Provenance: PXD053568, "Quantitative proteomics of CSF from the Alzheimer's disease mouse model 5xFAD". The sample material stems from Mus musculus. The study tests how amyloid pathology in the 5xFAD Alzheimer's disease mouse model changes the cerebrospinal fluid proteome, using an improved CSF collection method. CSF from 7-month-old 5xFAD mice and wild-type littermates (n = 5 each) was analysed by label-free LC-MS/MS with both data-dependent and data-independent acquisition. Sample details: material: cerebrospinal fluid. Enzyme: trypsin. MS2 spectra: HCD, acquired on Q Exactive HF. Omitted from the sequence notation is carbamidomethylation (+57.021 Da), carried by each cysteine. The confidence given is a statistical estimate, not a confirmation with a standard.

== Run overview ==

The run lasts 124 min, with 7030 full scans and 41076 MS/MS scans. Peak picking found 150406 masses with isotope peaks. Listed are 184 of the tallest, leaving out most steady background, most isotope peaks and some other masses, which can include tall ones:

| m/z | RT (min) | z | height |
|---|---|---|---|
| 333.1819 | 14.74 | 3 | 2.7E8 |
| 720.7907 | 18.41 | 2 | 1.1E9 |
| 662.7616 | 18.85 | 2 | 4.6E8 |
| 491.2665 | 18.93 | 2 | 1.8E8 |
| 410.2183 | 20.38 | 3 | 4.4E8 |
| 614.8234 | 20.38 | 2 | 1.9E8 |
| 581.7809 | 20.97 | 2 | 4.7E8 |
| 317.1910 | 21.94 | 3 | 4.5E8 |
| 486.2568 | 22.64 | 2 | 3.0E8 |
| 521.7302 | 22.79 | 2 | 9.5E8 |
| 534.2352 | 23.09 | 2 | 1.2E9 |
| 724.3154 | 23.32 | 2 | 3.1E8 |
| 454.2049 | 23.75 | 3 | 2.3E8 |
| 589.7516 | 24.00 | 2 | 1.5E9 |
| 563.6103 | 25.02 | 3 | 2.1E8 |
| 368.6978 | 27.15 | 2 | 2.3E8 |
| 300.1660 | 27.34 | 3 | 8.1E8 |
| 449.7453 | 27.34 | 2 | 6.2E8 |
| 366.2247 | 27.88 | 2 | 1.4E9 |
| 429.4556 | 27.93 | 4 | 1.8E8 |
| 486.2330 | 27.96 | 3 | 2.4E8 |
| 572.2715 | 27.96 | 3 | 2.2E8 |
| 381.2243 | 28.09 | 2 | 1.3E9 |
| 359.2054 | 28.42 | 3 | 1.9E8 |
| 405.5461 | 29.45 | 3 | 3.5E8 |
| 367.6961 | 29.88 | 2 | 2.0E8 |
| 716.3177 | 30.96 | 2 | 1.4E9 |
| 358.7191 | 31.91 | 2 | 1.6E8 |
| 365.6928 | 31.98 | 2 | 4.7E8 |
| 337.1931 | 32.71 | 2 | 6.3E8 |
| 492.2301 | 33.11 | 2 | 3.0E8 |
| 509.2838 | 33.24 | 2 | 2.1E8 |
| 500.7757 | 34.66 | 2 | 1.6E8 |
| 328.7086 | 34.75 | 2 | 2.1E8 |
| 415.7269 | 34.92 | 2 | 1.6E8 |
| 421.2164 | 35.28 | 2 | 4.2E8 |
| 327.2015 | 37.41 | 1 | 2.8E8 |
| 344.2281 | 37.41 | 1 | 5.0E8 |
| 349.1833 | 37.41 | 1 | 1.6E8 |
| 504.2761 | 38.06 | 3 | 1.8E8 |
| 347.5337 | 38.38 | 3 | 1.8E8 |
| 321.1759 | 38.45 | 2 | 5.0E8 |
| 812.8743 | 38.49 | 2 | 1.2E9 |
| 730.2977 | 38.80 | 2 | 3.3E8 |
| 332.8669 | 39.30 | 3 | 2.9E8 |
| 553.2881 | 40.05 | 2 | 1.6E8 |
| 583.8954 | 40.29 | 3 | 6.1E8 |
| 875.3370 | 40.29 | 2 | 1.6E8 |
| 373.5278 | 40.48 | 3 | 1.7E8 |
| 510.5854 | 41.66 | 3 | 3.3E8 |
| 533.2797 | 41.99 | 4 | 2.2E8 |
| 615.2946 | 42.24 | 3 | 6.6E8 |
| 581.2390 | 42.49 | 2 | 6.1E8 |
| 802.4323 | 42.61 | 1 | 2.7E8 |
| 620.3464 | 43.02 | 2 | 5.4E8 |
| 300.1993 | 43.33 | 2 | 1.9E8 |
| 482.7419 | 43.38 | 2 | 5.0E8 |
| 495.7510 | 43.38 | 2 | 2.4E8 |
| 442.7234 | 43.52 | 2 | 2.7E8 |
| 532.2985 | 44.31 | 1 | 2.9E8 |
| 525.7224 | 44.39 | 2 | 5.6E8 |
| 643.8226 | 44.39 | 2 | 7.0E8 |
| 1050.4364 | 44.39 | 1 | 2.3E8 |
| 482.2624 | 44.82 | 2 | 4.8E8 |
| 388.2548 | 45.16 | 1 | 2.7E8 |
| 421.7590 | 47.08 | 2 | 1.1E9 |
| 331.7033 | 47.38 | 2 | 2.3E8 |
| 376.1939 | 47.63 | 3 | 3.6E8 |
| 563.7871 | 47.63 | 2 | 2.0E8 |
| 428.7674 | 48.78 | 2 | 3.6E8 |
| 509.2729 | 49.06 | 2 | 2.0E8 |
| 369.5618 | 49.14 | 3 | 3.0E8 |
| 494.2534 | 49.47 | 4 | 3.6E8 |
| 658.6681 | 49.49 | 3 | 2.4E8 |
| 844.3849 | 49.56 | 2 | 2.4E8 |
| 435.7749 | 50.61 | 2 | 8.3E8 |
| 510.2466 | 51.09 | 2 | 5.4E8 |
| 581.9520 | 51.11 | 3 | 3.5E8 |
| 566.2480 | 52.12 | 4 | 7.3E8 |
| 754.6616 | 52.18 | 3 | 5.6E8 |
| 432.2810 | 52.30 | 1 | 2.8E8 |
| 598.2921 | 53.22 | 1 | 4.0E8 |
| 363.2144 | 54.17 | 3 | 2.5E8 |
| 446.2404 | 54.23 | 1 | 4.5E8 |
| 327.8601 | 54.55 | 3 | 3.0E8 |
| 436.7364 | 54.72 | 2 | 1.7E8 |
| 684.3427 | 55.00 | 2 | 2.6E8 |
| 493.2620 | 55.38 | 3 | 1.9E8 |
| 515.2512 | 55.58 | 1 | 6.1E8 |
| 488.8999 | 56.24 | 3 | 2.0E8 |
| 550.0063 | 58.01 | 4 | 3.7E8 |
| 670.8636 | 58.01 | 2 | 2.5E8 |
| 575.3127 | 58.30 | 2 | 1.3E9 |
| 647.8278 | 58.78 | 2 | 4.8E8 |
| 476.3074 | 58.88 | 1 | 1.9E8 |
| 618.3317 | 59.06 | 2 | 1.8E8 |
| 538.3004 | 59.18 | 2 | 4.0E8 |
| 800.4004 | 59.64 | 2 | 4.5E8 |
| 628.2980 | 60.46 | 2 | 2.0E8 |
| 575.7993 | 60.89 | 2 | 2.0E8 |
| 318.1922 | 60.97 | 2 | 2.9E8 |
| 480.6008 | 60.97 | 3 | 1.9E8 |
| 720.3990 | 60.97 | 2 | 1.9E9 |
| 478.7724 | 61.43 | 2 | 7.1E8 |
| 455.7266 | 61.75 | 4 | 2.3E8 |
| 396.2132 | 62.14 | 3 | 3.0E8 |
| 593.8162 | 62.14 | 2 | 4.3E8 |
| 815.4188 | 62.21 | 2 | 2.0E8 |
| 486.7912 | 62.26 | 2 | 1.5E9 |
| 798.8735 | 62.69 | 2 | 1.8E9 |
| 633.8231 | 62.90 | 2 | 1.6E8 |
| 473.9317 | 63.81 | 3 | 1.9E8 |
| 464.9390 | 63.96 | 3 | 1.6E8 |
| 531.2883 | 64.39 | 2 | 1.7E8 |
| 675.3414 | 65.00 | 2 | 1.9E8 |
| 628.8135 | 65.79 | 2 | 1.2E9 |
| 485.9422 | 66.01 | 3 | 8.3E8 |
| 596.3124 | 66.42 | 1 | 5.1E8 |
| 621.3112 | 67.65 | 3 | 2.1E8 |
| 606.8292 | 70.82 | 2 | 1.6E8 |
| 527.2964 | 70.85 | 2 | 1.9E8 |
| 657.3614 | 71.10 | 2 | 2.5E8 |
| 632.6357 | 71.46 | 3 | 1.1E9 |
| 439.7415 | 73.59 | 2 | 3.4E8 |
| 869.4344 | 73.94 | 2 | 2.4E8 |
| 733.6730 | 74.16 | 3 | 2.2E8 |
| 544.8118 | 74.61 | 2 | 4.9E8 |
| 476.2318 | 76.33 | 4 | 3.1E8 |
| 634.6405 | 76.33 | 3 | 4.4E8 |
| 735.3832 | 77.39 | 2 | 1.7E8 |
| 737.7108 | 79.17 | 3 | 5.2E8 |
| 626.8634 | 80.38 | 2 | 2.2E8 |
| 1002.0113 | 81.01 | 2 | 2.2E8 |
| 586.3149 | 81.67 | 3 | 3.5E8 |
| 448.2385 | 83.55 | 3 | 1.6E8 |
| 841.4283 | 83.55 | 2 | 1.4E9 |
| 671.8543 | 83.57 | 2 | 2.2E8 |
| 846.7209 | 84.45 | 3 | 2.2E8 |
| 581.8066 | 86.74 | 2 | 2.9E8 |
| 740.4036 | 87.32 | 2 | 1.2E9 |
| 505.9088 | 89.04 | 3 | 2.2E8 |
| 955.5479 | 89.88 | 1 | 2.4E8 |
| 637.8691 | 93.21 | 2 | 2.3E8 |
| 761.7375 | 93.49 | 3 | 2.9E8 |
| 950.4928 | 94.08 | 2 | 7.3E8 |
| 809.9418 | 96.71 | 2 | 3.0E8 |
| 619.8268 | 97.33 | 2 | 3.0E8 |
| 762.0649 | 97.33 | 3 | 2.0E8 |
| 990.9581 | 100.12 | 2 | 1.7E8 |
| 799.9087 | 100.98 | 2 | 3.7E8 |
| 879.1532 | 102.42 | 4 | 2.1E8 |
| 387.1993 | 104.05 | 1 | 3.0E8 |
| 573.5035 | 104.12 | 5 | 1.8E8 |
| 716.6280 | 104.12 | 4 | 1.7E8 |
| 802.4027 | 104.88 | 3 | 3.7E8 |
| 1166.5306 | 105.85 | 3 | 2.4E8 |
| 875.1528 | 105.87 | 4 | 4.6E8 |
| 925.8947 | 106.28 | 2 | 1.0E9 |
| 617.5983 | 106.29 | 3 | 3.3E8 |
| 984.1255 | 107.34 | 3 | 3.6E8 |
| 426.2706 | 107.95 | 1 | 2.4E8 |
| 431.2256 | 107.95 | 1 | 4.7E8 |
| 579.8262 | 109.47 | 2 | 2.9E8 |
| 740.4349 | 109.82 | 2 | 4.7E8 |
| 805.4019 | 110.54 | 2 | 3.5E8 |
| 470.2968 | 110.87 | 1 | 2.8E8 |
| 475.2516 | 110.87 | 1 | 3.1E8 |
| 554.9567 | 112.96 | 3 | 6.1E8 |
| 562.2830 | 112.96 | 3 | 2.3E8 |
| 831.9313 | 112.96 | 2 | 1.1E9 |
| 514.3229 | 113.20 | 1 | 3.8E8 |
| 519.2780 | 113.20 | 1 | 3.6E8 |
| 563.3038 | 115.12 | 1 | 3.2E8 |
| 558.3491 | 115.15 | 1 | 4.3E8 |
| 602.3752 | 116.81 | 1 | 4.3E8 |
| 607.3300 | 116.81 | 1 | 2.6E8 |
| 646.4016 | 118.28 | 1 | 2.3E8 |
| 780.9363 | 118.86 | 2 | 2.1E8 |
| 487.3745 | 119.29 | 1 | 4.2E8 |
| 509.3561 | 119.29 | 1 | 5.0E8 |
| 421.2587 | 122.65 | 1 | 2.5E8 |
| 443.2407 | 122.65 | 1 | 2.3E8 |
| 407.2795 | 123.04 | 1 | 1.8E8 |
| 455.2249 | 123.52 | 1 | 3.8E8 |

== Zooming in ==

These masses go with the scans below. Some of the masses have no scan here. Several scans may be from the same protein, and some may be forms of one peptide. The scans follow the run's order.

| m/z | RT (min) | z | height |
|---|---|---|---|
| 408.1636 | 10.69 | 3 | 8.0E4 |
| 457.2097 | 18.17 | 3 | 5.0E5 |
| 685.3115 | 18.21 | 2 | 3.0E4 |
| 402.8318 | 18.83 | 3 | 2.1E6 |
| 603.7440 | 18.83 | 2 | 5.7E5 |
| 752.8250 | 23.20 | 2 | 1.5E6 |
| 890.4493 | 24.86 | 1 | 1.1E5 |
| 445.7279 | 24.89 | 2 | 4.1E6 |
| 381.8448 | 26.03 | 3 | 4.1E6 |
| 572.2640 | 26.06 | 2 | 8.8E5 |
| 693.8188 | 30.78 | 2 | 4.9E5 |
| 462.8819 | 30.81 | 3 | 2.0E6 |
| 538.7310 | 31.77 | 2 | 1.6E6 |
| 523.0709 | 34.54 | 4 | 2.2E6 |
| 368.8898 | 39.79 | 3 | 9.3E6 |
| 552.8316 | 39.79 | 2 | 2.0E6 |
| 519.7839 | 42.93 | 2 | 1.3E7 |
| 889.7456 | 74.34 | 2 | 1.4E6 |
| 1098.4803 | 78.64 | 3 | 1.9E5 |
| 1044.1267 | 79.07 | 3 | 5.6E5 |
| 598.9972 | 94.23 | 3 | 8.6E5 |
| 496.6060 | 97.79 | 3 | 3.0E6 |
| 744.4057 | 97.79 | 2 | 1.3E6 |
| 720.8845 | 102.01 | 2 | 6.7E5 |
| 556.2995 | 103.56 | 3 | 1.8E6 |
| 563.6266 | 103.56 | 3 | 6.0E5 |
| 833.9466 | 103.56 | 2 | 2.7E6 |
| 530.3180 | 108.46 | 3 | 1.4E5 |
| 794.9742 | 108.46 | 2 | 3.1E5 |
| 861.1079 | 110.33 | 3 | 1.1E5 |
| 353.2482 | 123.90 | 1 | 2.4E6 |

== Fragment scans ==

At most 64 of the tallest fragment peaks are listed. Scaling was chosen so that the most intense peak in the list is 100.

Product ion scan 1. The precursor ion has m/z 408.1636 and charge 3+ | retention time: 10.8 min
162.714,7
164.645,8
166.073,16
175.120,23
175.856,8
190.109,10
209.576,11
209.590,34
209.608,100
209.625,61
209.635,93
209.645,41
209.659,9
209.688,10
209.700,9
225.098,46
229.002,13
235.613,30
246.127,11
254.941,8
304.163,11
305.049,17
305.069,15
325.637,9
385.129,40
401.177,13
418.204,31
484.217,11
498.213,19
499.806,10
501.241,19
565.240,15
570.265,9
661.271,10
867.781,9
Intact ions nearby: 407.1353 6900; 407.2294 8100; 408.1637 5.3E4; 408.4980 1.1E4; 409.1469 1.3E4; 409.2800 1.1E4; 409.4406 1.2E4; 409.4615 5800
Likeliest peptide: SHCICM(+15.99)NER
Assignment confidence: 99%
Source protein: Alpha-2-macroglobulin-P (A2m, Q6GQT1)
Fragment assignments: 175.12 -> y1; 209.61 -> y3^2+; 225.10 -> b2; 304.16 -> y2; 385.13 -> b3; 401.18 -> y3-17; 418.20 -> y3; 498.21 -> b4; 501.24 -> y4-64; 565.24 -> y4; 661.27 -> y5-64

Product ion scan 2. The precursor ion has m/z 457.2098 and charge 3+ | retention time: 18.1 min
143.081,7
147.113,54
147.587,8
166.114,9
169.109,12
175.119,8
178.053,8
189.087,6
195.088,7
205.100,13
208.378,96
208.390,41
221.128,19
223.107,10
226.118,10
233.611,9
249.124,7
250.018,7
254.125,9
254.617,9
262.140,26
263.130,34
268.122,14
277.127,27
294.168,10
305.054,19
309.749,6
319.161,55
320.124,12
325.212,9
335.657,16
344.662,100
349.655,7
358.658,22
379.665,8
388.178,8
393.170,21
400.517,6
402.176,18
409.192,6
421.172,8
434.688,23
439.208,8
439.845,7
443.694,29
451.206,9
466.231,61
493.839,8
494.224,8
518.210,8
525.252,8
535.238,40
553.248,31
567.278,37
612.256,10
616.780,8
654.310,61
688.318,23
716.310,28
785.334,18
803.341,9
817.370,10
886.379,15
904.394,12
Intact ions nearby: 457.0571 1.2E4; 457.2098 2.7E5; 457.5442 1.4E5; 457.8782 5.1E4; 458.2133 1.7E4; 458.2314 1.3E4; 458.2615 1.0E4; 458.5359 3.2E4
Likeliest peptide: HRDGSYSTFGDK
Assignment confidence: 99%
Source protein: Alpha-2-macroglobulin-P (A2m, Q6GQT1)
Fragment assignments: 147.11 -> y1; 147.59 -> b2^2+; 189.09 -> internal-ST; 205.10 -> b3^2+; 221.13 -> internal-TF-28; 233.61 -> b4^2+; 249.12 -> internal-TF; 262.14 -> y2; 268.12 -> b5-18^2+; 277.13 -> b5^2+; 294.17 -> b2; 319.16 -> y3; 320.12 -> internal-FGD; 349.66 -> b6-18^2+; 358.66 -> b6^2+; 393.17 -> b7-18^2+; 402.18 -> b7^2+; 409.19 -> b3; 421.17 -> internal-TFGD; 443.69 -> b8-18^2+; 451.21 -> prec-18^3+; 466.23 -> y4; 525.25 -> a5; 535.24 -> b5-18; 553.25 -> b5; 567.28 -> y5; 612.26 -> b11^2+; 616.78 -> y11^2+; 654.31 -> y6; 688.32 -> a6; 716.31 -> b6; 785.33 -> b7-18; 803.34 -> b7; 817.37 -> y7; 886.38 -> b8-18; 904.39 -> b8

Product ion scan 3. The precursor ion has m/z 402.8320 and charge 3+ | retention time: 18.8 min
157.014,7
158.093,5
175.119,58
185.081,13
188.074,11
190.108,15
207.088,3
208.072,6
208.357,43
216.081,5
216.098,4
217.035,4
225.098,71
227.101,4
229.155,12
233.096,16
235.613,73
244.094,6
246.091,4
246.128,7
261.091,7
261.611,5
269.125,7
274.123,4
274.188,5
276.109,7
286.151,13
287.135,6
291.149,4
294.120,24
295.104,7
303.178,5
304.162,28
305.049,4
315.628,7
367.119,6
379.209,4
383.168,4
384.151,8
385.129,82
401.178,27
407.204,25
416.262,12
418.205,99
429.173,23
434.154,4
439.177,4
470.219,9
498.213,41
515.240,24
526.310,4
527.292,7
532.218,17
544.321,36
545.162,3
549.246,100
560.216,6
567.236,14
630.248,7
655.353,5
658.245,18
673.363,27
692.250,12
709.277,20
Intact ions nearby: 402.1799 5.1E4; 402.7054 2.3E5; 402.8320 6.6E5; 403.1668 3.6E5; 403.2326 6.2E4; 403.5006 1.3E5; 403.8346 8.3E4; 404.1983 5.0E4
Compared with scan 1, the neutral mass is about 15.99 Da lighter. Recurring here: scan 1's b2, b3, b4, y1, y2 and y3. Shifted by that mass: that scan's y4 to 549.25.
Likeliest peptide: SHCICMNER
Assignment confidence: 99%
Source protein: Alpha-2-macroglobulin-P (A2m, Q6GQT1)
Fragment assignments: 158.09 -> y1-17; 175.12 -> y1; 207.09 -> b2-18; 216.10 -> internal-NE-28; 225.10 -> b2; 244.09 -> internal-NE; 246.09 -> internal-MN; 246.13 -> internal-CI-28; 274.12 -> internal-CI; 286.15 -> y2-18; 287.14 -> y2-17; 304.16 -> y2; 367.12 -> b3-18; 385.13 -> b3; 401.18 -> y3-17; 418.21 -> y3; 434.15 -> internal-CIC; 470.22 -> a4; 498.21 -> b4; 532.22 -> y4-17; 549.25 -> y4; 630.25 -> a5; 658.25 -> b5; 692.25 -> y5-17; 709.28 -> y5

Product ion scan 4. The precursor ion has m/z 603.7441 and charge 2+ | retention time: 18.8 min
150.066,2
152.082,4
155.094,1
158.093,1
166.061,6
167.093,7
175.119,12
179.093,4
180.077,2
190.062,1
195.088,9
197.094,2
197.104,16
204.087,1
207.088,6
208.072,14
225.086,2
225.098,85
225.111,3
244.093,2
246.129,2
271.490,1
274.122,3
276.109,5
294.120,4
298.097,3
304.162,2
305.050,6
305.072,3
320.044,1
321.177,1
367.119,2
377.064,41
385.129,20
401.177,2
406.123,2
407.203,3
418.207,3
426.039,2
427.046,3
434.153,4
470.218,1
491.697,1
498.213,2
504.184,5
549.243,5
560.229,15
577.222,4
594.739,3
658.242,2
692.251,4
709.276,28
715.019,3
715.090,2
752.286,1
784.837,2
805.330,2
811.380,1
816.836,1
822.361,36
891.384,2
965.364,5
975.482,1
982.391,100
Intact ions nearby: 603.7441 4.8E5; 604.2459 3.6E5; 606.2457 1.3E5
Same neutral mass as scan 3, at another charge and at about the same time. The peaks in common include scan 3's b3, b4, b5, y1, y2, y3, y4 and y5.
Likeliest peptide: SHCICMNER
Assignment confidence: 99%
Source protein: Alpha-2-macroglobulin-P (A2m, Q6GQT1)
Fragment assignments: 158.09 -> y1-17; 175.12 -> y1; 197.10 -> a2; 207.09 -> b2-18; 225.10 -> b2; 244.09 -> internal-NE; 246.13 -> internal-CI-28; 274.12 -> internal-CI; 298.10 -> internal-HC; 304.16 -> y2; 367.12 -> b3-18; 385.13 -> b3; 401.18 -> y3-17; 406.12 -> internal-CMN; 418.21 -> y3; 434.15 -> internal-CIC; 470.22 -> a4; 491.70 -> y7^2+; 498.21 -> b4; 549.24 -> y4; 560.23 -> y8^2+; 594.74 -> prec-18^2+; 658.24 -> b5; 692.25 -> y5-17; 709.28 -> y5; 805.33 -> y6-17; 822.36 -> y6; 965.36 -> y7-17; 982.39 -> y7

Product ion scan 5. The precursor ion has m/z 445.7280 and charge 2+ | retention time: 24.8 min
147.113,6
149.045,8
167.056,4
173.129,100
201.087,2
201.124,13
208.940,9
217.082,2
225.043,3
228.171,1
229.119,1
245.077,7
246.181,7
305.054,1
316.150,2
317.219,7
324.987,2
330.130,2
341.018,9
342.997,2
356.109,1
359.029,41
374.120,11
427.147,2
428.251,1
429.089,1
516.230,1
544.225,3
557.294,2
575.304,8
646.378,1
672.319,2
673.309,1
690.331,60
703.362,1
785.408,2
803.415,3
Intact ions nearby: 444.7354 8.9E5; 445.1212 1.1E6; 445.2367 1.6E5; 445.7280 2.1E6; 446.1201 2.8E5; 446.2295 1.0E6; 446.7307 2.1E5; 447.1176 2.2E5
Likeliest peptide: SLDEEAVK
Assignment confidence: 99%
Source protein: Alpha-2-macroglobulin-P (A2m, Q6GQT1)
Fragment assignments: 147.11 -> y1; 173.13 -> a2; 201.09 -> internal-EA; 201.12 -> b2; 217.08 -> internal-DE-28; 228.17 -> y2-18; 229.12 -> internal-LD; 245.08 -> internal-DE; 246.18 -> y2; 316.15 -> b3; 317.22 -> y3; 330.13 -> internal-EEA; 356.11 -> internal-DEE-18; 374.12 -> internal-DEE; 428.25 -> y4-18; 557.29 -> y5-18; 575.30 -> y5; 672.32 -> y6-18; 673.31 -> y6-17; 690.33 -> y6; 785.41 -> y7-18; 803.42 -> y7

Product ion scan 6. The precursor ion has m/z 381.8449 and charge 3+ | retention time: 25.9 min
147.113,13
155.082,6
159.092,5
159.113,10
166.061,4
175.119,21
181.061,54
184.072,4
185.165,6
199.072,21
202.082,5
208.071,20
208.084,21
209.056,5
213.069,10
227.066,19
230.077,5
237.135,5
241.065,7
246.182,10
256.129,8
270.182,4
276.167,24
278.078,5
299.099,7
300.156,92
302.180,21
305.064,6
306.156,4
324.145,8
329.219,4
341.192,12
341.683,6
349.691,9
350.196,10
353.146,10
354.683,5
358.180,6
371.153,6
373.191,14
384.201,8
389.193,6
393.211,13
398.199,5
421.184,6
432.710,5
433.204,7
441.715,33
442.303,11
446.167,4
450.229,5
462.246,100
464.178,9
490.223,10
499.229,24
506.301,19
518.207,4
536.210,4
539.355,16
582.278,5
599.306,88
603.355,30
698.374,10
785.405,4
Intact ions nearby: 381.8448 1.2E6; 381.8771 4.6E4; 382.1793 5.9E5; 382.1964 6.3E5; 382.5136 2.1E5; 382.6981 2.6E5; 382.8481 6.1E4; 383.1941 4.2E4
Likeliest peptide: EDNSVHWTR
Assignment confidence: 99%
Source protein: Alpha-2-macroglobulin-P (A2m, Q6GQT1)
Fragment assignments: 159.09 -> imm W; 175.12 -> y1; 184.07 -> internal-NS-18; 202.08 -> internal-NS; 227.07 -> b2-18; 230.08 -> internal-DN; 237.14 -> internal-VH; 276.17 -> y2; 300.16 -> y4^2+; 324.15 -> internal-HW; 349.69 -> y5^2+; 384.20 -> y6-18^2+; 393.21 -> y6^2+; 441.72 -> y7-17^2+; 450.23 -> y7^2+; 462.25 -> y3; 499.23 -> y8-17^2+; 582.28 -> y4-17; 599.31 -> y4; 698.37 -> y5; 785.41 -> y6

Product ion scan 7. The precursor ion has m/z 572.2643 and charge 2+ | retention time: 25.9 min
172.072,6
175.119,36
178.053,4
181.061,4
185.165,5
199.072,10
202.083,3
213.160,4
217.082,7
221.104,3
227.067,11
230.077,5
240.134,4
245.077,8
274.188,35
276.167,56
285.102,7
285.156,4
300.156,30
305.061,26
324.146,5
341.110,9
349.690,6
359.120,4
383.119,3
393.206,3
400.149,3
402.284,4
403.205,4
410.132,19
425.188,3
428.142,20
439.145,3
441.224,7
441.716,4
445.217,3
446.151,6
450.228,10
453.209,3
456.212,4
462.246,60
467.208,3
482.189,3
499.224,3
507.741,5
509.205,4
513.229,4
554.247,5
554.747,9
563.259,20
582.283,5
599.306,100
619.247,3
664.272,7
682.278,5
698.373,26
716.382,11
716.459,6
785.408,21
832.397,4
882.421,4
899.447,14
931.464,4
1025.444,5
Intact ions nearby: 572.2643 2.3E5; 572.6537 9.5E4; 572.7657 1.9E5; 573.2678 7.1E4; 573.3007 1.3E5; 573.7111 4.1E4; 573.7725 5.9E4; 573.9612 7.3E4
The same neutral mass as scan 6, at another charge and at about the same time. Recurring here: scan 6's y3, y4, y4^2+, y5, y5^2+, y6, y6^2+ and y7^2+.
Likeliest peptide: EDNSVHWTR
Assignment confidence: 99%
Source protein: Alpha-2-macroglobulin-P (A2m, Q6GQT1)
Fragment assignments: 175.12 -> y1; 202.08 -> internal-NS; 217.08 -> a2; 227.07 -> b2-18; 230.08 -> internal-DN; 245.08 -> b2; 276.17 -> y2; 300.16 -> y4^2+; 324.15 -> internal-HW; 341.11 -> b3-18; 349.69 -> y5^2+; 359.12 -> b3; 393.21 -> y6^2+; 428.14 -> b4-18; 441.22 -> y7-18^2+; 441.72 -> y7-17^2+; 445.22 -> y3-17; 446.15 -> b4; 450.23 -> y7^2+; 462.25 -> y3; 499.22 -> y8-17^2+; 507.74 -> y8^2+; 563.26 -> prec-18^2+; 582.28 -> y4-17; 599.31 -> y4; 664.27 -> b6-18; 682.28 -> b6; 698.37 -> y5; 785.41 -> y6; 882.42 -> y7-17; 899.45 -> y7

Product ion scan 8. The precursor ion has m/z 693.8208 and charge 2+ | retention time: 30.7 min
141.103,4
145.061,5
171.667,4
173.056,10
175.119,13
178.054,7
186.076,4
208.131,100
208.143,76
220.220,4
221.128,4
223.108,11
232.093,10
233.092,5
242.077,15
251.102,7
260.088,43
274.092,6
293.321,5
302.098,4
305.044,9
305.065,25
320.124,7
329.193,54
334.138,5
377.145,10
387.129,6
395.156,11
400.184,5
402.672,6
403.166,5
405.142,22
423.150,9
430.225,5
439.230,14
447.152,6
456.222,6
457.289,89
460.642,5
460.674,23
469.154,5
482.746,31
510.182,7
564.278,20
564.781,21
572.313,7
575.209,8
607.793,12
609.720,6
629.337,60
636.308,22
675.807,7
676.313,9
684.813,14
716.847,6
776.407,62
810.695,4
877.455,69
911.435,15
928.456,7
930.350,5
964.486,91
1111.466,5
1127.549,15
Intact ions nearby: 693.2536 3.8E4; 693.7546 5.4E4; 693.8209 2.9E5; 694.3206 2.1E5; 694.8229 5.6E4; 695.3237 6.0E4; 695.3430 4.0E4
Likeliest peptide: DGSYSTFGDKPGR
Assignment confidence: 99%
Source protein: Alpha-2-macroglobulin-P (A2m, Q6GQT1)
Fragment assignments: 145.06 -> a2; 173.06 -> b2; 175.12 -> y1; 223.11 -> internal-SY-28; 232.09 -> a3; 233.09 -> internal-SY-18; 242.08 -> b3-18; 251.10 -> internal-SY; 260.09 -> b3; 320.12 -> internal-FGD; 329.19 -> y3; 395.16 -> a4; 405.14 -> b4-18; 423.15 -> b4; 430.23 -> y8-18^2+; 439.23 -> y8^2+; 457.29 -> y4; 482.75 -> y9^2+; 510.18 -> b5; 564.28 -> y10^2+; 564.78 -> y10^2+ isotope; 572.31 -> y5; 607.79 -> y11^2+; 629.34 -> y6; 636.31 -> y12^2+; 684.81 -> prec-18^2+; 776.41 -> y7; 877.46 -> y8; 930.35 -> b9; 964.49 -> y9; 1127.55 -> y10

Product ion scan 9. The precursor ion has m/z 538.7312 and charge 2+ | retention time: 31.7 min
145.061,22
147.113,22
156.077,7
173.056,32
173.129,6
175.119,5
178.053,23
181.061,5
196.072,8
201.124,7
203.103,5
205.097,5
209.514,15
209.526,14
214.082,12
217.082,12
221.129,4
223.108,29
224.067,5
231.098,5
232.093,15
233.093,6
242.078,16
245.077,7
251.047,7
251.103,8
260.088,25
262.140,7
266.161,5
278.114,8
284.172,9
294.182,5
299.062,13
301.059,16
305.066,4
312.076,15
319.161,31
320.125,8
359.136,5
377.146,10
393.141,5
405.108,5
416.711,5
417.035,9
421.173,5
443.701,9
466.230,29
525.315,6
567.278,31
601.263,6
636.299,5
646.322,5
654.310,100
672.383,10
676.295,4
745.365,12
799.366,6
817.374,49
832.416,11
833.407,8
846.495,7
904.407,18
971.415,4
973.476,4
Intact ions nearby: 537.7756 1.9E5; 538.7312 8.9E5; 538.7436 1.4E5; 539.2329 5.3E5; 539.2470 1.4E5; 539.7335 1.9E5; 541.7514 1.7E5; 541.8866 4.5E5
Compared with scan 2, the neutral mass is about 293.16 Da lighter. The peaks in common include scan 2's y1, y2, y3, y4, y5, y6 and y7. Moved by the same mass: scan 2's b5 to 260.09 (b3 here).
Likeliest peptide: DGSYSTFGDK
Assignment confidence: 99%
Source protein: Alpha-2-macroglobulin-P (A2m, Q6GQT1)
Fragment assignments: 145.06 -> a2; 147.11 -> y1; 173.06 -> b2; 205.10 -> internal-FG; 223.11 -> internal-SY-28; 232.09 -> a3; 233.09 -> internal-SY-18; 242.08 -> b3-18; 251.10 -> internal-SY; 260.09 -> b3; 262.14 -> y2; 319.16 -> y3; 320.13 -> internal-FGD; 421.17 -> internal-TFGD; 443.70 -> y8-18^2+; 466.23 -> y4; 567.28 -> y5; 636.30 -> y6-18; 654.31 -> y6; 799.37 -> y7-18; 817.37 -> y7; 904.41 -> y8

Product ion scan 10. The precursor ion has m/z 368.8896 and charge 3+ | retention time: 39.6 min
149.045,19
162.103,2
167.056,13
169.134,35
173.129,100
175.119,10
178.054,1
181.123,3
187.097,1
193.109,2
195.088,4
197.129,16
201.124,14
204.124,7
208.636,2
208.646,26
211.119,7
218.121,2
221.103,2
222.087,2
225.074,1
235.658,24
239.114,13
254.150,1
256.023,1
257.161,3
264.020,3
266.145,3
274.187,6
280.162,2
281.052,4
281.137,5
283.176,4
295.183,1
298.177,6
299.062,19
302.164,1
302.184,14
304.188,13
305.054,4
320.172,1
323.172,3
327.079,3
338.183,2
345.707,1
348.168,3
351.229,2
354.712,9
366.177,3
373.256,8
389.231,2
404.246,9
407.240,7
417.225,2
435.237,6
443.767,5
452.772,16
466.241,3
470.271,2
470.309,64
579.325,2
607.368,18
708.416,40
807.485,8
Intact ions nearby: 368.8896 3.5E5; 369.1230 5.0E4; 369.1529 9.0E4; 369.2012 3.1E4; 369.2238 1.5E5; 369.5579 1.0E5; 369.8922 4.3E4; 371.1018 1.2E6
Likeliest peptide: SLPVTHPVVR
Assignment confidence: 99%
Source protein: Alpha-2-macroglobulin-P (A2m, Q6GQT1)
Fragment assignments: 169.13 -> internal-PV-28; 173.13 -> a2; 175.12 -> y1; 197.13 -> internal-PV; 201.12 -> b2; 211.12 -> internal-TH-28; 221.10 -> internal-TH-18; 235.66 -> y4^2+; 239.11 -> internal-TH; 257.16 -> y2-17; 274.19 -> y2; 298.18 -> b3; 302.18 -> y8^3+; 304.19 -> y5^2+; 320.17 -> internal-VTH-18; 338.18 -> internal-VTH; 345.71 -> y6-18^2+; 354.71 -> y6^2+; 373.26 -> y3; 404.25 -> y7^2+; 435.24 -> internal-PVTH; 443.77 -> y8-18^2+; 452.77 -> y8^2+; 470.31 -> y4; 607.37 -> y5; 708.42 -> y6; 807.49 -> y7

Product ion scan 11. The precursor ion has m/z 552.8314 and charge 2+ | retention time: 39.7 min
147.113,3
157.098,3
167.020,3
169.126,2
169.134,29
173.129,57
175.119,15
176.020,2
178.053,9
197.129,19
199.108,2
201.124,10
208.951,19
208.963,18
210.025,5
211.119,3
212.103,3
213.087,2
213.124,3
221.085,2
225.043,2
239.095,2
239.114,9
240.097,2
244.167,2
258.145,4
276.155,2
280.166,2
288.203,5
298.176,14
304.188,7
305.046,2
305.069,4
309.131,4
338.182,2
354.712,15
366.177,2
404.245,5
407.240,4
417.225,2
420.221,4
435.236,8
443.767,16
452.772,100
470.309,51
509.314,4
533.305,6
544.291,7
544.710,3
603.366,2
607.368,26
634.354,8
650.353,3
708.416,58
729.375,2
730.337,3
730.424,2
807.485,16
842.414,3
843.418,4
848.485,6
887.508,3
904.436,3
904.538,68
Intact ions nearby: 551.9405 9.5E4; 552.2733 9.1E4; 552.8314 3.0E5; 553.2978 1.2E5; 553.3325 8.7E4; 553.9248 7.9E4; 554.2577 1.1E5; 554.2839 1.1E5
The same neutral mass as scan 10, at another charge and at about the same time. Shared peaks include scan 10's y4, y5, y5^2+, y6, y6^2+, y7, y7^2+ and y8^2+.
Likeliest peptide: SLPVTHPVVR
Assignment confidence: 99%
Source protein: Alpha-2-macroglobulin-P (A2m, Q6GQT1)
Fragment assignments: 169.13 -> internal-PV-28; 173.13 -> a2; 175.12 -> y1; 197.13 -> internal-PV; 201.12 -> b2; 211.12 -> internal-TH-28; 239.11 -> internal-TH; 280.17 -> b3-18; 298.18 -> b3; 304.19 -> y5^2+; 338.18 -> internal-VTH; 354.71 -> y6^2+; 404.25 -> y7^2+; 435.24 -> internal-PVTH; 443.77 -> y8-18^2+; 452.77 -> y8^2+; 470.31 -> y4; 509.31 -> y9^2+; 607.37 -> y5; 708.42 -> y6; 807.49 -> y7; 887.51 -> y8-17; 904.54 -> y8

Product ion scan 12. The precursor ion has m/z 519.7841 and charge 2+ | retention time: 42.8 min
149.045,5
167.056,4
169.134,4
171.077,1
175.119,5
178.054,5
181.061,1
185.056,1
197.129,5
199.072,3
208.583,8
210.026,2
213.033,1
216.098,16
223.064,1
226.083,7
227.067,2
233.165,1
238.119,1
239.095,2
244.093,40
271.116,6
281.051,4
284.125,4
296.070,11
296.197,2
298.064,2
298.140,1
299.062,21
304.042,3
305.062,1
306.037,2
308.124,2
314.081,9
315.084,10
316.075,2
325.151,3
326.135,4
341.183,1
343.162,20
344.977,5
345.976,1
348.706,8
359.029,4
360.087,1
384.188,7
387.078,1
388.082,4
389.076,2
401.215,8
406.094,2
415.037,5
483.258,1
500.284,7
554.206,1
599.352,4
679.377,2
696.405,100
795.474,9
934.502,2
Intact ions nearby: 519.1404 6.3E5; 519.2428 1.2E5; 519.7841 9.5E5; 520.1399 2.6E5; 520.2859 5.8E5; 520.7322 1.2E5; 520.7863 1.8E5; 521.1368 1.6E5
Likeliest peptide: NEVPVVPER
Assignment confidence: 99%
Source protein: Alpha-2-macroglobulin-P (A2m, Q6GQT1)
Fragment assignments: 169.13 -> internal-VP-28; 175.12 -> y1; 197.13 -> internal-VP; 216.10 -> a2; 226.08 -> b2-18; 227.07 -> b2-17; 244.09 -> b2; 296.20 -> internal-VPV; 325.15 -> b3-18; 326.14 -> b3-17; 343.16 -> b3; 348.71 -> y6^2+; 384.19 -> y3-17; 401.22 -> y3; 483.26 -> y4-17; 500.28 -> y4; 599.35 -> y5; 679.38 -> y6-17; 696.41 -> y6; 795.47 -> y7

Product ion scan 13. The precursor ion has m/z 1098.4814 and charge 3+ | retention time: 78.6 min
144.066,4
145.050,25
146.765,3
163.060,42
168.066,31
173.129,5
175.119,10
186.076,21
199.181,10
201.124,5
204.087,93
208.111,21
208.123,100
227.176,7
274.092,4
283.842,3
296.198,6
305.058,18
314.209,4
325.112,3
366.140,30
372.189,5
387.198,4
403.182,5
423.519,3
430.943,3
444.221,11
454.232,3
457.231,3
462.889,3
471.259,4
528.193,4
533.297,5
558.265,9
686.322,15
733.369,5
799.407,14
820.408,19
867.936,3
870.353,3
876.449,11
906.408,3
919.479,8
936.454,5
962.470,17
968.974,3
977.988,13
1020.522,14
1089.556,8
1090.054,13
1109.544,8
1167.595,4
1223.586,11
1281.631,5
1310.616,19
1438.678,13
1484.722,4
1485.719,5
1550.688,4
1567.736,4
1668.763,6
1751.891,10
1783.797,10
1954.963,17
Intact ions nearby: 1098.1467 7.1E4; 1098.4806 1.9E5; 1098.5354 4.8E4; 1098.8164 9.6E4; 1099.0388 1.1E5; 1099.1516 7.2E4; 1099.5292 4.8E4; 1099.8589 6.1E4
Likeliest peptide: SLGNVN(+1540.53)FTVSAEALDSK at M+1
Assignment confidence: 90%
Source protein: Alpha-2-macroglobulin-P (A2m, Q6GQT1)
Fragment assignments: 144.07 -> HexNAc fragment oxonium; 168.07 -> HexNAc-2H2O oxonium; 173.13 -> a2; 186.08 -> HexNAc-H2O oxonium; 201.12 -> b2; 204.09 -> HexNAc oxonium; 366.14 -> HexHexNAc oxonium; 372.19 -> b4; 454.23 -> b5-17; 471.26 -> b5; 528.19 -> Hex2HexNAc oxonium; 533.30 -> y5; 733.37 -> y7; 820.41 -> y8; 876.45 -> Y0^2+; 919.48 -> y9; 977.99 -> Y1^2+; 1020.52 -> y10; 1167.60 -> y11; 1281.63 -> y12; 1751.89 -> Y0; 1954.96 -> Y1

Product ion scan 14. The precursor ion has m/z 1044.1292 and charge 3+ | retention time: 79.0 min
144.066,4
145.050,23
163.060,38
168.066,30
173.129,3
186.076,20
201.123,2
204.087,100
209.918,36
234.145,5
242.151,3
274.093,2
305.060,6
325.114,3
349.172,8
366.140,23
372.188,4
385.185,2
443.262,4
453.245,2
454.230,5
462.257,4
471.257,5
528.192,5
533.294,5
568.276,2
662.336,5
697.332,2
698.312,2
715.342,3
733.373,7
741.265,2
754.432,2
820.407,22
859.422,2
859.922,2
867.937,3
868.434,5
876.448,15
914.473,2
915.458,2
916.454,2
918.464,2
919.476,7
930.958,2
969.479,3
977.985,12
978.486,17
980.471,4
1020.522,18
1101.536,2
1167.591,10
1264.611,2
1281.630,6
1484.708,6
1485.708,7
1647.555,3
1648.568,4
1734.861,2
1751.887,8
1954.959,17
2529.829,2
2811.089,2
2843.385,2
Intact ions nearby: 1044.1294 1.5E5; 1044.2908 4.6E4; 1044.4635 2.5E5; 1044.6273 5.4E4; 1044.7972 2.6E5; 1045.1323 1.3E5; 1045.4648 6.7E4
Likeliest peptide: SLGNVN(+1378.48)FTVSAEALDSK
Assignment confidence: 90%
Source protein: Alpha-2-macroglobulin-P (A2m, Q6GQT1)
Fragment assignments: 144.07 -> HexNAc fragment oxonium; 168.07 -> HexNAc-2H2O oxonium; 173.13 -> a2; 186.08 -> HexNAc-H2O oxonium; 201.12 -> b2; 204.09 -> HexNAc oxonium; 234.15 -> y2; 349.17 -> y3; 366.14 -> HexHexNAc oxonium; 372.19 -> b4; 385.19 -> internal-GNVN; 443.26 -> a5; 453.25 -> b5-18; 454.23 -> b5-17; 462.26 -> y4; 471.26 -> b5; 528.19 -> Hex2HexNAc oxonium; 533.29 -> y5; 568.28 -> b6-17; 662.34 -> y6; 715.34 -> b7-17; 733.37 -> y7; 820.41 -> y8; 876.45 -> Y0^2+; 914.47 -> b9-18; 915.46 -> b9-17; 919.48 -> y9; 977.99 -> Y1^2+; 978.49 -> Y1^2+ isotope; 1020.52 -> y10; 1167.59 -> y11; 1264.61 -> y12-17; 1281.63 -> y12; 1751.89 -> Y0; 1954.96 -> Y1

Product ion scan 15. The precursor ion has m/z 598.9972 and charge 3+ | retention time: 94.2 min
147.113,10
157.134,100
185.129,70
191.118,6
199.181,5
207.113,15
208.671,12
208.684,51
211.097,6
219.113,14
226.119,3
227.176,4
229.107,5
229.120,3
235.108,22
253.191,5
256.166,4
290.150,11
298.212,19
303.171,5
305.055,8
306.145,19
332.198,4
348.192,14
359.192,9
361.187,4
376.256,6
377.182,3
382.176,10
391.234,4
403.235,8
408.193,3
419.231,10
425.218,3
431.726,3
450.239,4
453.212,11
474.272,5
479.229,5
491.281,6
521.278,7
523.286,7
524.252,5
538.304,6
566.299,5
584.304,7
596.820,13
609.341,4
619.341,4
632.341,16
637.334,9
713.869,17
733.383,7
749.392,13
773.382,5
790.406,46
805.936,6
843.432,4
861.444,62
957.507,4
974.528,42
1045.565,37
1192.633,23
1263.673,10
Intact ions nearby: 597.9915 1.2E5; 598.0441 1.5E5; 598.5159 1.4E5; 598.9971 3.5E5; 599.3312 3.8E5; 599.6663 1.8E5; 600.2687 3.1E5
Likeliest peptide: ALLAYAFALAGNQDTKK
Assignment confidence: 99%
Source protein: Alpha-2-macroglobulin-P (A2m, Q6GQT1)
Fragment assignments: 147.11 -> y1; 157.13 -> a2; 185.13 -> b2; 191.12 -> internal-AF-28; 199.18 -> internal-LL-28; 207.11 -> internal-AY-28; 219.11 -> internal-AF; 227.18 -> internal-LL; 235.11 -> internal-AY; 256.17 -> internal-ALA; 290.15 -> internal-AFA; 298.21 -> b3; 306.15 -> internal-AYA; 332.20 -> internal-FAL; 348.19 -> internal-LAY; 376.26 -> y3; 382.18 -> internal-YAF; 403.24 -> internal-AFAL; 419.23 -> internal-LAYA; 453.21 -> internal-AYAF; 491.28 -> y4; 523.29 -> y10^2+; 596.82 -> y11^2+; 619.34 -> y5; 632.34 -> y12^2+; 713.87 -> y13^2+; 733.38 -> y6; 749.39 -> y14^2+; 773.38 -> y7-17; 790.41 -> y7; 805.94 -> y15^2+; 843.43 -> y8-18; 861.44 -> y8; 957.51 -> y9-17; 974.53 -> y9; 1045.57 -> y10; 1192.63 -> y11; 1263.67 -> y12

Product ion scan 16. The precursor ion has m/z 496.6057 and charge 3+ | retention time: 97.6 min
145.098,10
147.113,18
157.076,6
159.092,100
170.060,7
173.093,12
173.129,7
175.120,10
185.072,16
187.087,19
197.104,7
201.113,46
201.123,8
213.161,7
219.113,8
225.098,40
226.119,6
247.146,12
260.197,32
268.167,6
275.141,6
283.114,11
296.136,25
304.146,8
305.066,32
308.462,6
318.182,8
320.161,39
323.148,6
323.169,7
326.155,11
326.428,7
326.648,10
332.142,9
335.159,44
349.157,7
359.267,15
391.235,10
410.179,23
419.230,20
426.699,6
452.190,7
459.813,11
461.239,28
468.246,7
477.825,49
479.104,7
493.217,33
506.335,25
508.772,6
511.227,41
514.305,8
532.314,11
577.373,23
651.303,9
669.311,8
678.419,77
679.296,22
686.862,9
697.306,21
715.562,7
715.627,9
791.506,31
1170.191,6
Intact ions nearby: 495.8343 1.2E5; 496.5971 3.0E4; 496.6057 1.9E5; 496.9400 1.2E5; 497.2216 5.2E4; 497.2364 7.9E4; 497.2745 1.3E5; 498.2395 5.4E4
Likeliest peptide: SHANTWLTAFVLK
Assignment confidence: 99%
Source protein: Alpha-2-macroglobulin-P (A2m, Q6GQT1)
Fragment assignments: 145.10 -> internal-TA-28; 147.11 -> y1; 159.09 -> imm W; 173.09 -> internal-TA; 197.10 -> a2; 213.16 -> internal-VL; 219.11 -> internal-AF; 225.10 -> b2; 247.15 -> internal-FV; 260.20 -> y2; 296.14 -> b3; 318.18 -> internal-AFV; 320.16 -> internal-TAF; 323.15 -> internal-HAN; 349.16 -> b6^2+; 359.27 -> y3; 410.18 -> b4; 419.23 -> internal-TAFV; 493.22 -> b5-18; 506.34 -> y4; 511.23 -> b5; 577.37 -> y5; 669.31 -> a6; 678.42 -> y6; 679.30 -> b6-18; 697.31 -> b6; 791.51 -> y7

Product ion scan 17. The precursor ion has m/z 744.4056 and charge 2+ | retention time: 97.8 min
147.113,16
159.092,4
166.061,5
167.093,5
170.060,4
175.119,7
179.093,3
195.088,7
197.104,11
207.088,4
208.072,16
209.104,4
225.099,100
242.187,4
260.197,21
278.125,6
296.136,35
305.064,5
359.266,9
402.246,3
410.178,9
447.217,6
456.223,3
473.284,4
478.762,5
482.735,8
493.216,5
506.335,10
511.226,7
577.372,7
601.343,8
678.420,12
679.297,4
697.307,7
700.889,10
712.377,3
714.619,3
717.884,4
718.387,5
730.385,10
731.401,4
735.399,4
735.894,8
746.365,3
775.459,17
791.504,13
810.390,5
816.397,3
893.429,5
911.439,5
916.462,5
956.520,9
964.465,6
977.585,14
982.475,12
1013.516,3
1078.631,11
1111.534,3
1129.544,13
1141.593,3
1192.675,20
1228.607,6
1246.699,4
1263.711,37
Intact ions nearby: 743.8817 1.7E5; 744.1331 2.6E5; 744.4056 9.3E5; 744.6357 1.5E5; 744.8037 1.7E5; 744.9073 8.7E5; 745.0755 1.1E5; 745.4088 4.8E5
Same neutral mass as scan 16, at another charge and at about the same time. Recurring here: scan 16's b6, y1, y2, y3, y4, y5, y6 and y7.
Likeliest peptide: SHANTWLTAFVLK
Assignment confidence: 99%
Source protein: Alpha-2-macroglobulin-P (A2m, Q6GQT1)
Fragment assignments: 147.11 -> y1; 159.09 -> imm W; 197.10 -> a2; 207.09 -> b2-18; 209.10 -> internal-HA; 225.10 -> b2; 242.19 -> y2-18; 260.20 -> y2; 278.13 -> b3-18; 296.14 -> b3; 359.27 -> y3; 410.18 -> b4; 447.22 -> b8-18^2+; 456.22 -> b8^2+; 482.74 -> b9-18^2+; 493.22 -> b5-18; 506.34 -> y4; 511.23 -> b5; 577.37 -> y5; 678.42 -> y6; 679.30 -> b6-18; 697.31 -> b6; 700.89 -> y12^2+; 735.40 -> prec-18^2+; 735.89 -> prec-17^2+; 791.50 -> y7; 810.39 -> b7; 893.43 -> b8-18; 911.44 -> b8; 964.47 -> b9-18; 977.59 -> y8; 982.48 -> b9; 1078.63 -> y9; 1111.53 -> b10-18; 1129.54 -> b10; 1192.68 -> y10; 1228.61 -> b11; 1263.71 -> y11

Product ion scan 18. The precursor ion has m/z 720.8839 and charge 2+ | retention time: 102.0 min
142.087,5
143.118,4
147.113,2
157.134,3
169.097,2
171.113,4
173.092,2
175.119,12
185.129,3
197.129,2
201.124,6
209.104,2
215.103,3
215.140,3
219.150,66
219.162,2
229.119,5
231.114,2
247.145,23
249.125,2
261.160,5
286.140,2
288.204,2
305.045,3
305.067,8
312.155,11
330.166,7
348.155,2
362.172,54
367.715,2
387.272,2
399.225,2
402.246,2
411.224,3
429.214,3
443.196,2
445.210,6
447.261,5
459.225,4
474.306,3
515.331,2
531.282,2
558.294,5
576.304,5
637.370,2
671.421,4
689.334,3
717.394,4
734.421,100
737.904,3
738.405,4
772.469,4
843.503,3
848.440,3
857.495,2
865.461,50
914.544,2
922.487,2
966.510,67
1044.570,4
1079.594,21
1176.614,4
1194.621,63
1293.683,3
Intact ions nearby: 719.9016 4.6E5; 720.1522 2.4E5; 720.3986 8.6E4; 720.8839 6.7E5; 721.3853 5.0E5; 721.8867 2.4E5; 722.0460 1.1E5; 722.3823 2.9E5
Likeliest peptide: FVDLTMPYSVIR
Assignment confidence: 99%
Source protein: Alpha-2-macroglobulin-P (A2m, Q6GQT1)
Fragment assignments: 175.12 -> y1; 197.13 -> internal-LT-18; 201.12 -> internal-DL-28; 215.10 -> internal-VD; 215.14 -> internal-LT; 219.15 -> a2; 229.12 -> internal-DL; 247.15 -> b2; 288.20 -> y2; 312.16 -> internal-DLT-18; 330.17 -> internal-DLT; 348.16 -> internal-PYS; 362.17 -> b3; 367.72 -> y6^2+; 387.27 -> y3; 474.31 -> y4; 558.29 -> b5-18; 576.30 -> b5; 637.37 -> y5; 689.33 -> b6-18; 717.39 -> y6-17; 734.42 -> y6; 848.44 -> y7-17; 865.46 -> y7; 966.51 -> y8; 1079.59 -> y9; 1176.61 -> y10-18; 1194.62 -> y10; 1293.68 -> y11

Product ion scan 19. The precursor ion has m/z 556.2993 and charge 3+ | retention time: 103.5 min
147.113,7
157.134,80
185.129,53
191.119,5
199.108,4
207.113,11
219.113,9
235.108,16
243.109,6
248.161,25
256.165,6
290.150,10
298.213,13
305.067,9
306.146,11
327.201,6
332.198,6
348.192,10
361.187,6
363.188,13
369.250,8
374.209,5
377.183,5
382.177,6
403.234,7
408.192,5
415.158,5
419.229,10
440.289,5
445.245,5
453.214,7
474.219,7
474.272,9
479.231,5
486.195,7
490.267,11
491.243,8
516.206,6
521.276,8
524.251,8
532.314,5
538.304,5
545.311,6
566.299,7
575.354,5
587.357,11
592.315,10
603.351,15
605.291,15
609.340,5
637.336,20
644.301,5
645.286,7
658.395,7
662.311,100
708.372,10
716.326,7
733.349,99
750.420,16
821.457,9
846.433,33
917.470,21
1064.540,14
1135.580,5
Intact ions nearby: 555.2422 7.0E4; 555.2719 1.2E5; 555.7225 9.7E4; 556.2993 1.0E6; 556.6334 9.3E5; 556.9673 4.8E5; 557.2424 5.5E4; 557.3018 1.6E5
Compared with scan 15, this peptide measures about 128.09 Da lighter. Recurring here: that scan's b2, b3 and y1. Shifted by that mass: that scan's y3 to 248.16 (y2 here), y4 to 363.19 (y3 here), y5 to 491.24 (y4 here), y6 to 605.29 (y5 here), y7 to 662.31 (y6 here).
Likeliest peptide: ALLAYAFALAGNQDTK
Assignment confidence: 99%
Source protein: Alpha-2-macroglobulin-P (A2m, Q6GQT1)
Fragment assignments: 147.11 -> y1; 157.13 -> a2; 185.13 -> b2; 191.12 -> internal-AF-28; 207.11 -> internal-AY-28; 219.11 -> internal-AF; 235.11 -> internal-AY; 243.11 -> internal-NQ; 248.16 -> y2; 256.17 -> internal-ALA; 290.15 -> internal-AFA; 298.21 -> b3; 306.15 -> internal-AYA; 332.20 -> internal-FAL; 348.19 -> internal-LAY; 363.19 -> y3; 369.25 -> b4; 382.18 -> internal-YAF; 403.23 -> internal-AFAL; 415.16 -> internal-GNQD; 419.23 -> internal-LAYA; 453.21 -> internal-AYAF; 474.22 -> y4-17; 491.24 -> y4; 532.31 -> b5; 575.35 -> a6; 603.35 -> b6; 605.29 -> y5; 644.30 -> y6-18; 645.29 -> y6-17; 662.31 -> y6; 716.33 -> y7-17; 733.35 -> y7; 750.42 -> b7; 821.46 -> b8; 846.43 -> y8; 917.47 -> y9; 1064.54 -> y10; 1135.58 -> y11

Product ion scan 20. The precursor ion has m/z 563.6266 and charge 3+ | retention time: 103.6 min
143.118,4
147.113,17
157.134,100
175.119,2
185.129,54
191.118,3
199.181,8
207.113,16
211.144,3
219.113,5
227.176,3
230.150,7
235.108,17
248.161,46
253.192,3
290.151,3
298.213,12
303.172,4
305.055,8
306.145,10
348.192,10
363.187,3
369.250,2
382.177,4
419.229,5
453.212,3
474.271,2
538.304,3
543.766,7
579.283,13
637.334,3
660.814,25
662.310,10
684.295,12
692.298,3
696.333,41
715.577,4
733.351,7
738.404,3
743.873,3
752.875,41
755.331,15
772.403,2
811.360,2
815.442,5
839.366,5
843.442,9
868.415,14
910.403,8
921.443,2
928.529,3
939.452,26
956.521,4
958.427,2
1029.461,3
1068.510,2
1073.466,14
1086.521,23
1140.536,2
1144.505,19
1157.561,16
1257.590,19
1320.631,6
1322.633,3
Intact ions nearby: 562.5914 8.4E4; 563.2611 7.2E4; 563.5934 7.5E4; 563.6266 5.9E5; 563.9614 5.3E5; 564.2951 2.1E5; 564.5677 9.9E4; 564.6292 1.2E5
Likeliest peptide: no confident match

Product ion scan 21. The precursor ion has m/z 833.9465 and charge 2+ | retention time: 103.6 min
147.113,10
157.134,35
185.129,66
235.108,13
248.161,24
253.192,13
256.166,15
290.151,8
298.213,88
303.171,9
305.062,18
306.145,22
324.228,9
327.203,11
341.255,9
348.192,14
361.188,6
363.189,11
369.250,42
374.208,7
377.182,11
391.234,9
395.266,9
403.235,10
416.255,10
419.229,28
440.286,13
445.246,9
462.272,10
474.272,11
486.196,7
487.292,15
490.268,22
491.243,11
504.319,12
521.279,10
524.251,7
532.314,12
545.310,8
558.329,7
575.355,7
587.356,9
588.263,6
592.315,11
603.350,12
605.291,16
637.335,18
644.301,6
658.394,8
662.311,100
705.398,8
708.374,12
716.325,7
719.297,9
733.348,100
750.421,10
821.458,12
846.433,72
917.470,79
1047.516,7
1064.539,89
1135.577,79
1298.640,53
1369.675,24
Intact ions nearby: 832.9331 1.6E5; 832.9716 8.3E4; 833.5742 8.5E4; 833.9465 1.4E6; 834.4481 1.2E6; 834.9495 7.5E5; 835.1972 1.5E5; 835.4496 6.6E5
Same neutral mass as scan 19, in a different charge state and at about the same time. Shared peaks include scan 19's y4, y5, y6, y7, y8, y9, y10 and y11.
Likeliest peptide: ALLAYAFALAGNQDTK
Assignment confidence: 99%
Source protein: Alpha-2-macroglobulin-P (A2m, Q6GQT1)
Fragment assignments: 147.11 -> y1; 157.13 -> a2; 185.13 -> b2; 235.11 -> internal-AY; 248.16 -> y2; 256.17 -> internal-ALA; 290.15 -> internal-AFA; 298.21 -> b3; 306.15 -> internal-AYA; 341.26 -> a4; 348.19 -> internal-LAY; 363.19 -> y3; 369.25 -> b4; 403.24 -> internal-AFAL; 419.23 -> internal-LAYA; 491.24 -> y4; 504.32 -> a5; 532.31 -> b5; 575.36 -> a6; 588.26 -> y5-17; 603.35 -> b6; 605.29 -> y5; 644.30 -> y6-18; 662.31 -> y6; 716.33 -> y7-17; 733.35 -> y7; 750.42 -> b7; 821.46 -> b8; 846.43 -> y8; 917.47 -> y9; 1047.52 -> y10-17; 1064.54 -> y10; 1135.58 -> y11; 1298.64 -> y12; 1369.68 -> y13

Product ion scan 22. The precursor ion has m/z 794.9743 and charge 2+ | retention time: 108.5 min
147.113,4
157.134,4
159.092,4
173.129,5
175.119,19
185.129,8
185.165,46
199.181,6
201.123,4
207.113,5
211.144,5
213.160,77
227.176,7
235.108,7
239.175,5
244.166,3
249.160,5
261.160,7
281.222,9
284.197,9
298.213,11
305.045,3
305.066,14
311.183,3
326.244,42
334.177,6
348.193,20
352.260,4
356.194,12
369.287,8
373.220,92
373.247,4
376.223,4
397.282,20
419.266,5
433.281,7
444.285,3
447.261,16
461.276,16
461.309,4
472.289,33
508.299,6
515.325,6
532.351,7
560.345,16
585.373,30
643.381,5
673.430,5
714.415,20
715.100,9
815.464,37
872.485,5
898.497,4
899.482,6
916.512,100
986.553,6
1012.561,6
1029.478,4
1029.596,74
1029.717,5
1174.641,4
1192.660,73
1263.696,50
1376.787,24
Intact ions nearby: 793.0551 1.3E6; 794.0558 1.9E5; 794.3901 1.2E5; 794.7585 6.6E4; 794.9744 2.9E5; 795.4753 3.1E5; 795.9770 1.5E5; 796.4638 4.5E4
Likeliest peptide: VLLAYLTTELVPTR
Assignment confidence: 99%
Source protein: Alpha-2-macroglobulin-P (A2m, Q6GQT1)
Fragment assignments: 157.13 -> internal-LA-28; 175.12 -> y1; 185.13 -> internal-LA; 185.17 -> a2; 199.18 -> internal-LL-28; 207.11 -> internal-AY-28; 213.16 -> b2; 227.18 -> internal-LL; 235.11 -> internal-AY; 298.21 -> internal-LLA; 326.24 -> b3; 348.19 -> internal-LAY; 356.19 -> y3-17; 369.29 -> a4; 373.22 -> y3; 397.28 -> b4; 461.28 -> internal-LLAY; 472.29 -> y4; 532.35 -> a5; 560.35 -> b5; 585.37 -> y5; 673.43 -> b6; 714.42 -> y6; 815.46 -> y7; 898.50 -> y8-18; 899.48 -> y8-17; 916.51 -> y8; 986.55 -> b9-18; 1012.56 -> y9-17; 1029.60 -> y9; 1174.64 -> y10-18; 1192.66 -> y10; 1263.70 -> y11; 1376.79 -> y12

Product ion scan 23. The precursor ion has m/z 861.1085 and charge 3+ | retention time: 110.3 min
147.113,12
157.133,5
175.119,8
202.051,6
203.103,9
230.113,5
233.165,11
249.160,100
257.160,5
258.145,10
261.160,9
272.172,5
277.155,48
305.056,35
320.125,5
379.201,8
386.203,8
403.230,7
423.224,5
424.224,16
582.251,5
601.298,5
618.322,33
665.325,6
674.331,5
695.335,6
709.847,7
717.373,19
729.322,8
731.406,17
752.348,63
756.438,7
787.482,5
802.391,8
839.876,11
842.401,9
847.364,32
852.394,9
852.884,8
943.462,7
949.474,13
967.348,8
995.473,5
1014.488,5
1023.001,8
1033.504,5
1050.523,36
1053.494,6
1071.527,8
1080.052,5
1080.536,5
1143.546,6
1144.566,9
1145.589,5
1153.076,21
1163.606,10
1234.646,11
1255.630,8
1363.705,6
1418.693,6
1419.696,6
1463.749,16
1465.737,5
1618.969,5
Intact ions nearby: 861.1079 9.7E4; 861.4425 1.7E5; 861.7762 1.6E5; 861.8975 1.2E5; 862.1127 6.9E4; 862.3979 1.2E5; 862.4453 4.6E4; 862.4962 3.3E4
Likeliest peptide: YIFIDESHITQALTW(+31.99)LSQQQK
Assignment confidence: 90%
Source protein: Alpha-2-macroglobulin-P (A2m, Q6GQT1)
Fragment assignments: 147.11 -> y1; 230.11 -> internal-TQ; 233.17 -> internal-IF-28; 249.16 -> a2; 257.16 -> y2-18; 258.15 -> y2-17; 261.16 -> internal-IF; 277.16 -> b2; 320.13 -> internal-TW(+31.99); 386.20 -> y3-17; 403.23 -> y3; 424.22 -> b3; 601.30 -> y5-17; 618.32 -> y5; 665.33 -> b11-18^2+; 674.33 -> b11^2+; 709.85 -> b12^2+; 731.41 -> y6; 949.47 -> y7; 1014.49 -> y17-17^2+; 1023.00 -> y17^2+; 1033.50 -> y8-17; 1050.52 -> y8; 1144.57 -> y19-17^2+; 1145.59 -> y9-18; 1153.08 -> y19^2+; 1163.61 -> y9; 1234.65 -> y10; 1418.69 -> b12; 1419.70 -> b12 isotope; 1463.75 -> y12

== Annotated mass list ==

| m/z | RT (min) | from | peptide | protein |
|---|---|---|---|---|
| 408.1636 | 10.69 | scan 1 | SHCICM(+15.99)NER | A2m |
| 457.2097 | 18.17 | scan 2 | HRDGSYSTFGDK | A2m |
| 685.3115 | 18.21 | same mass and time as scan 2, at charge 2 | HRDGSYSTFGDK | A2m |
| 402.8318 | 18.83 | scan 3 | SHCICMNER | A2m |
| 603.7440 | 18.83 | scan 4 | SHCICMNER | A2m |
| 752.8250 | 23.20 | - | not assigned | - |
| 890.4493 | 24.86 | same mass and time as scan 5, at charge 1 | SLDEEAVK | A2m |
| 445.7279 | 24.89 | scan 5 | SLDEEAVK | A2m |
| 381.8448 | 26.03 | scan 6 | EDNSVHWTR | A2m |
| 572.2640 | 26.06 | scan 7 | EDNSVHWTR | A2m |
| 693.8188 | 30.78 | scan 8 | DGSYSTFGDKPGR | A2m |
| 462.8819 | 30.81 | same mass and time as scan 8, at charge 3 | DGSYSTFGDKPGR | A2m |
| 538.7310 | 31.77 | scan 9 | DGSYSTFGDK | A2m |
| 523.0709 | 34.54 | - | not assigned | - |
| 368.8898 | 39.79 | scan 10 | SLPVTHPVVR | A2m |
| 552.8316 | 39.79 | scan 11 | SLPVTHPVVR | A2m |
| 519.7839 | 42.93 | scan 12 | NEVPVVPER | A2m |
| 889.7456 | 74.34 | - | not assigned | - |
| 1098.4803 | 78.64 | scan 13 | SLGNVN(+1540.53)FTVSAEALDSK at M+1 | A2m |
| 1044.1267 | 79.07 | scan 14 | SLGNVN(+1378.48)FTVSAEALDSK | A2m |
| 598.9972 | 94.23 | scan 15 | ALLAYAFALAGNQDTKK | A2m |
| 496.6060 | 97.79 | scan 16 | SHANTWLTAFVLK | A2m |
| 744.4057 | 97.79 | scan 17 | SHANTWLTAFVLK | A2m |
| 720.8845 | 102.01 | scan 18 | FVDLTMPYSVIR | A2m |
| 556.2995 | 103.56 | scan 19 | ALLAYAFALAGNQDTK | A2m |
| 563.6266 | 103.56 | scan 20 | not assigned | - |
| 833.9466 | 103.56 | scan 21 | ALLAYAFALAGNQDTK | A2m |
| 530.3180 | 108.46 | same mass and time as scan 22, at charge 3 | VLLAYLTTELVPTR | A2m |
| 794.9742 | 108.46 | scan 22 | VLLAYLTTELVPTR | A2m |
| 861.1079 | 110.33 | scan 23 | YIFIDESHITQALTW(+31.99)LSQQQK | A2m |
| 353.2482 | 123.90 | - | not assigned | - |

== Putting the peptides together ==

- Scans 1, 2, 3, 4, 5, 6, 7, 8, 9, 10, 11, 12, 13, 14, 15, 16, 17, 18, 19, 21, 22 and 23: 15 peptides of Alpha-2-macroglobulin-P (A2m, Q6GQT1). These scans cover residues 793-804, 845-853, 864-880, 885-893, 1020-1047, 1055-1075, 1113-1122, 1148-1164, 1169-1185 and 1212-1225 of its 1474 residues.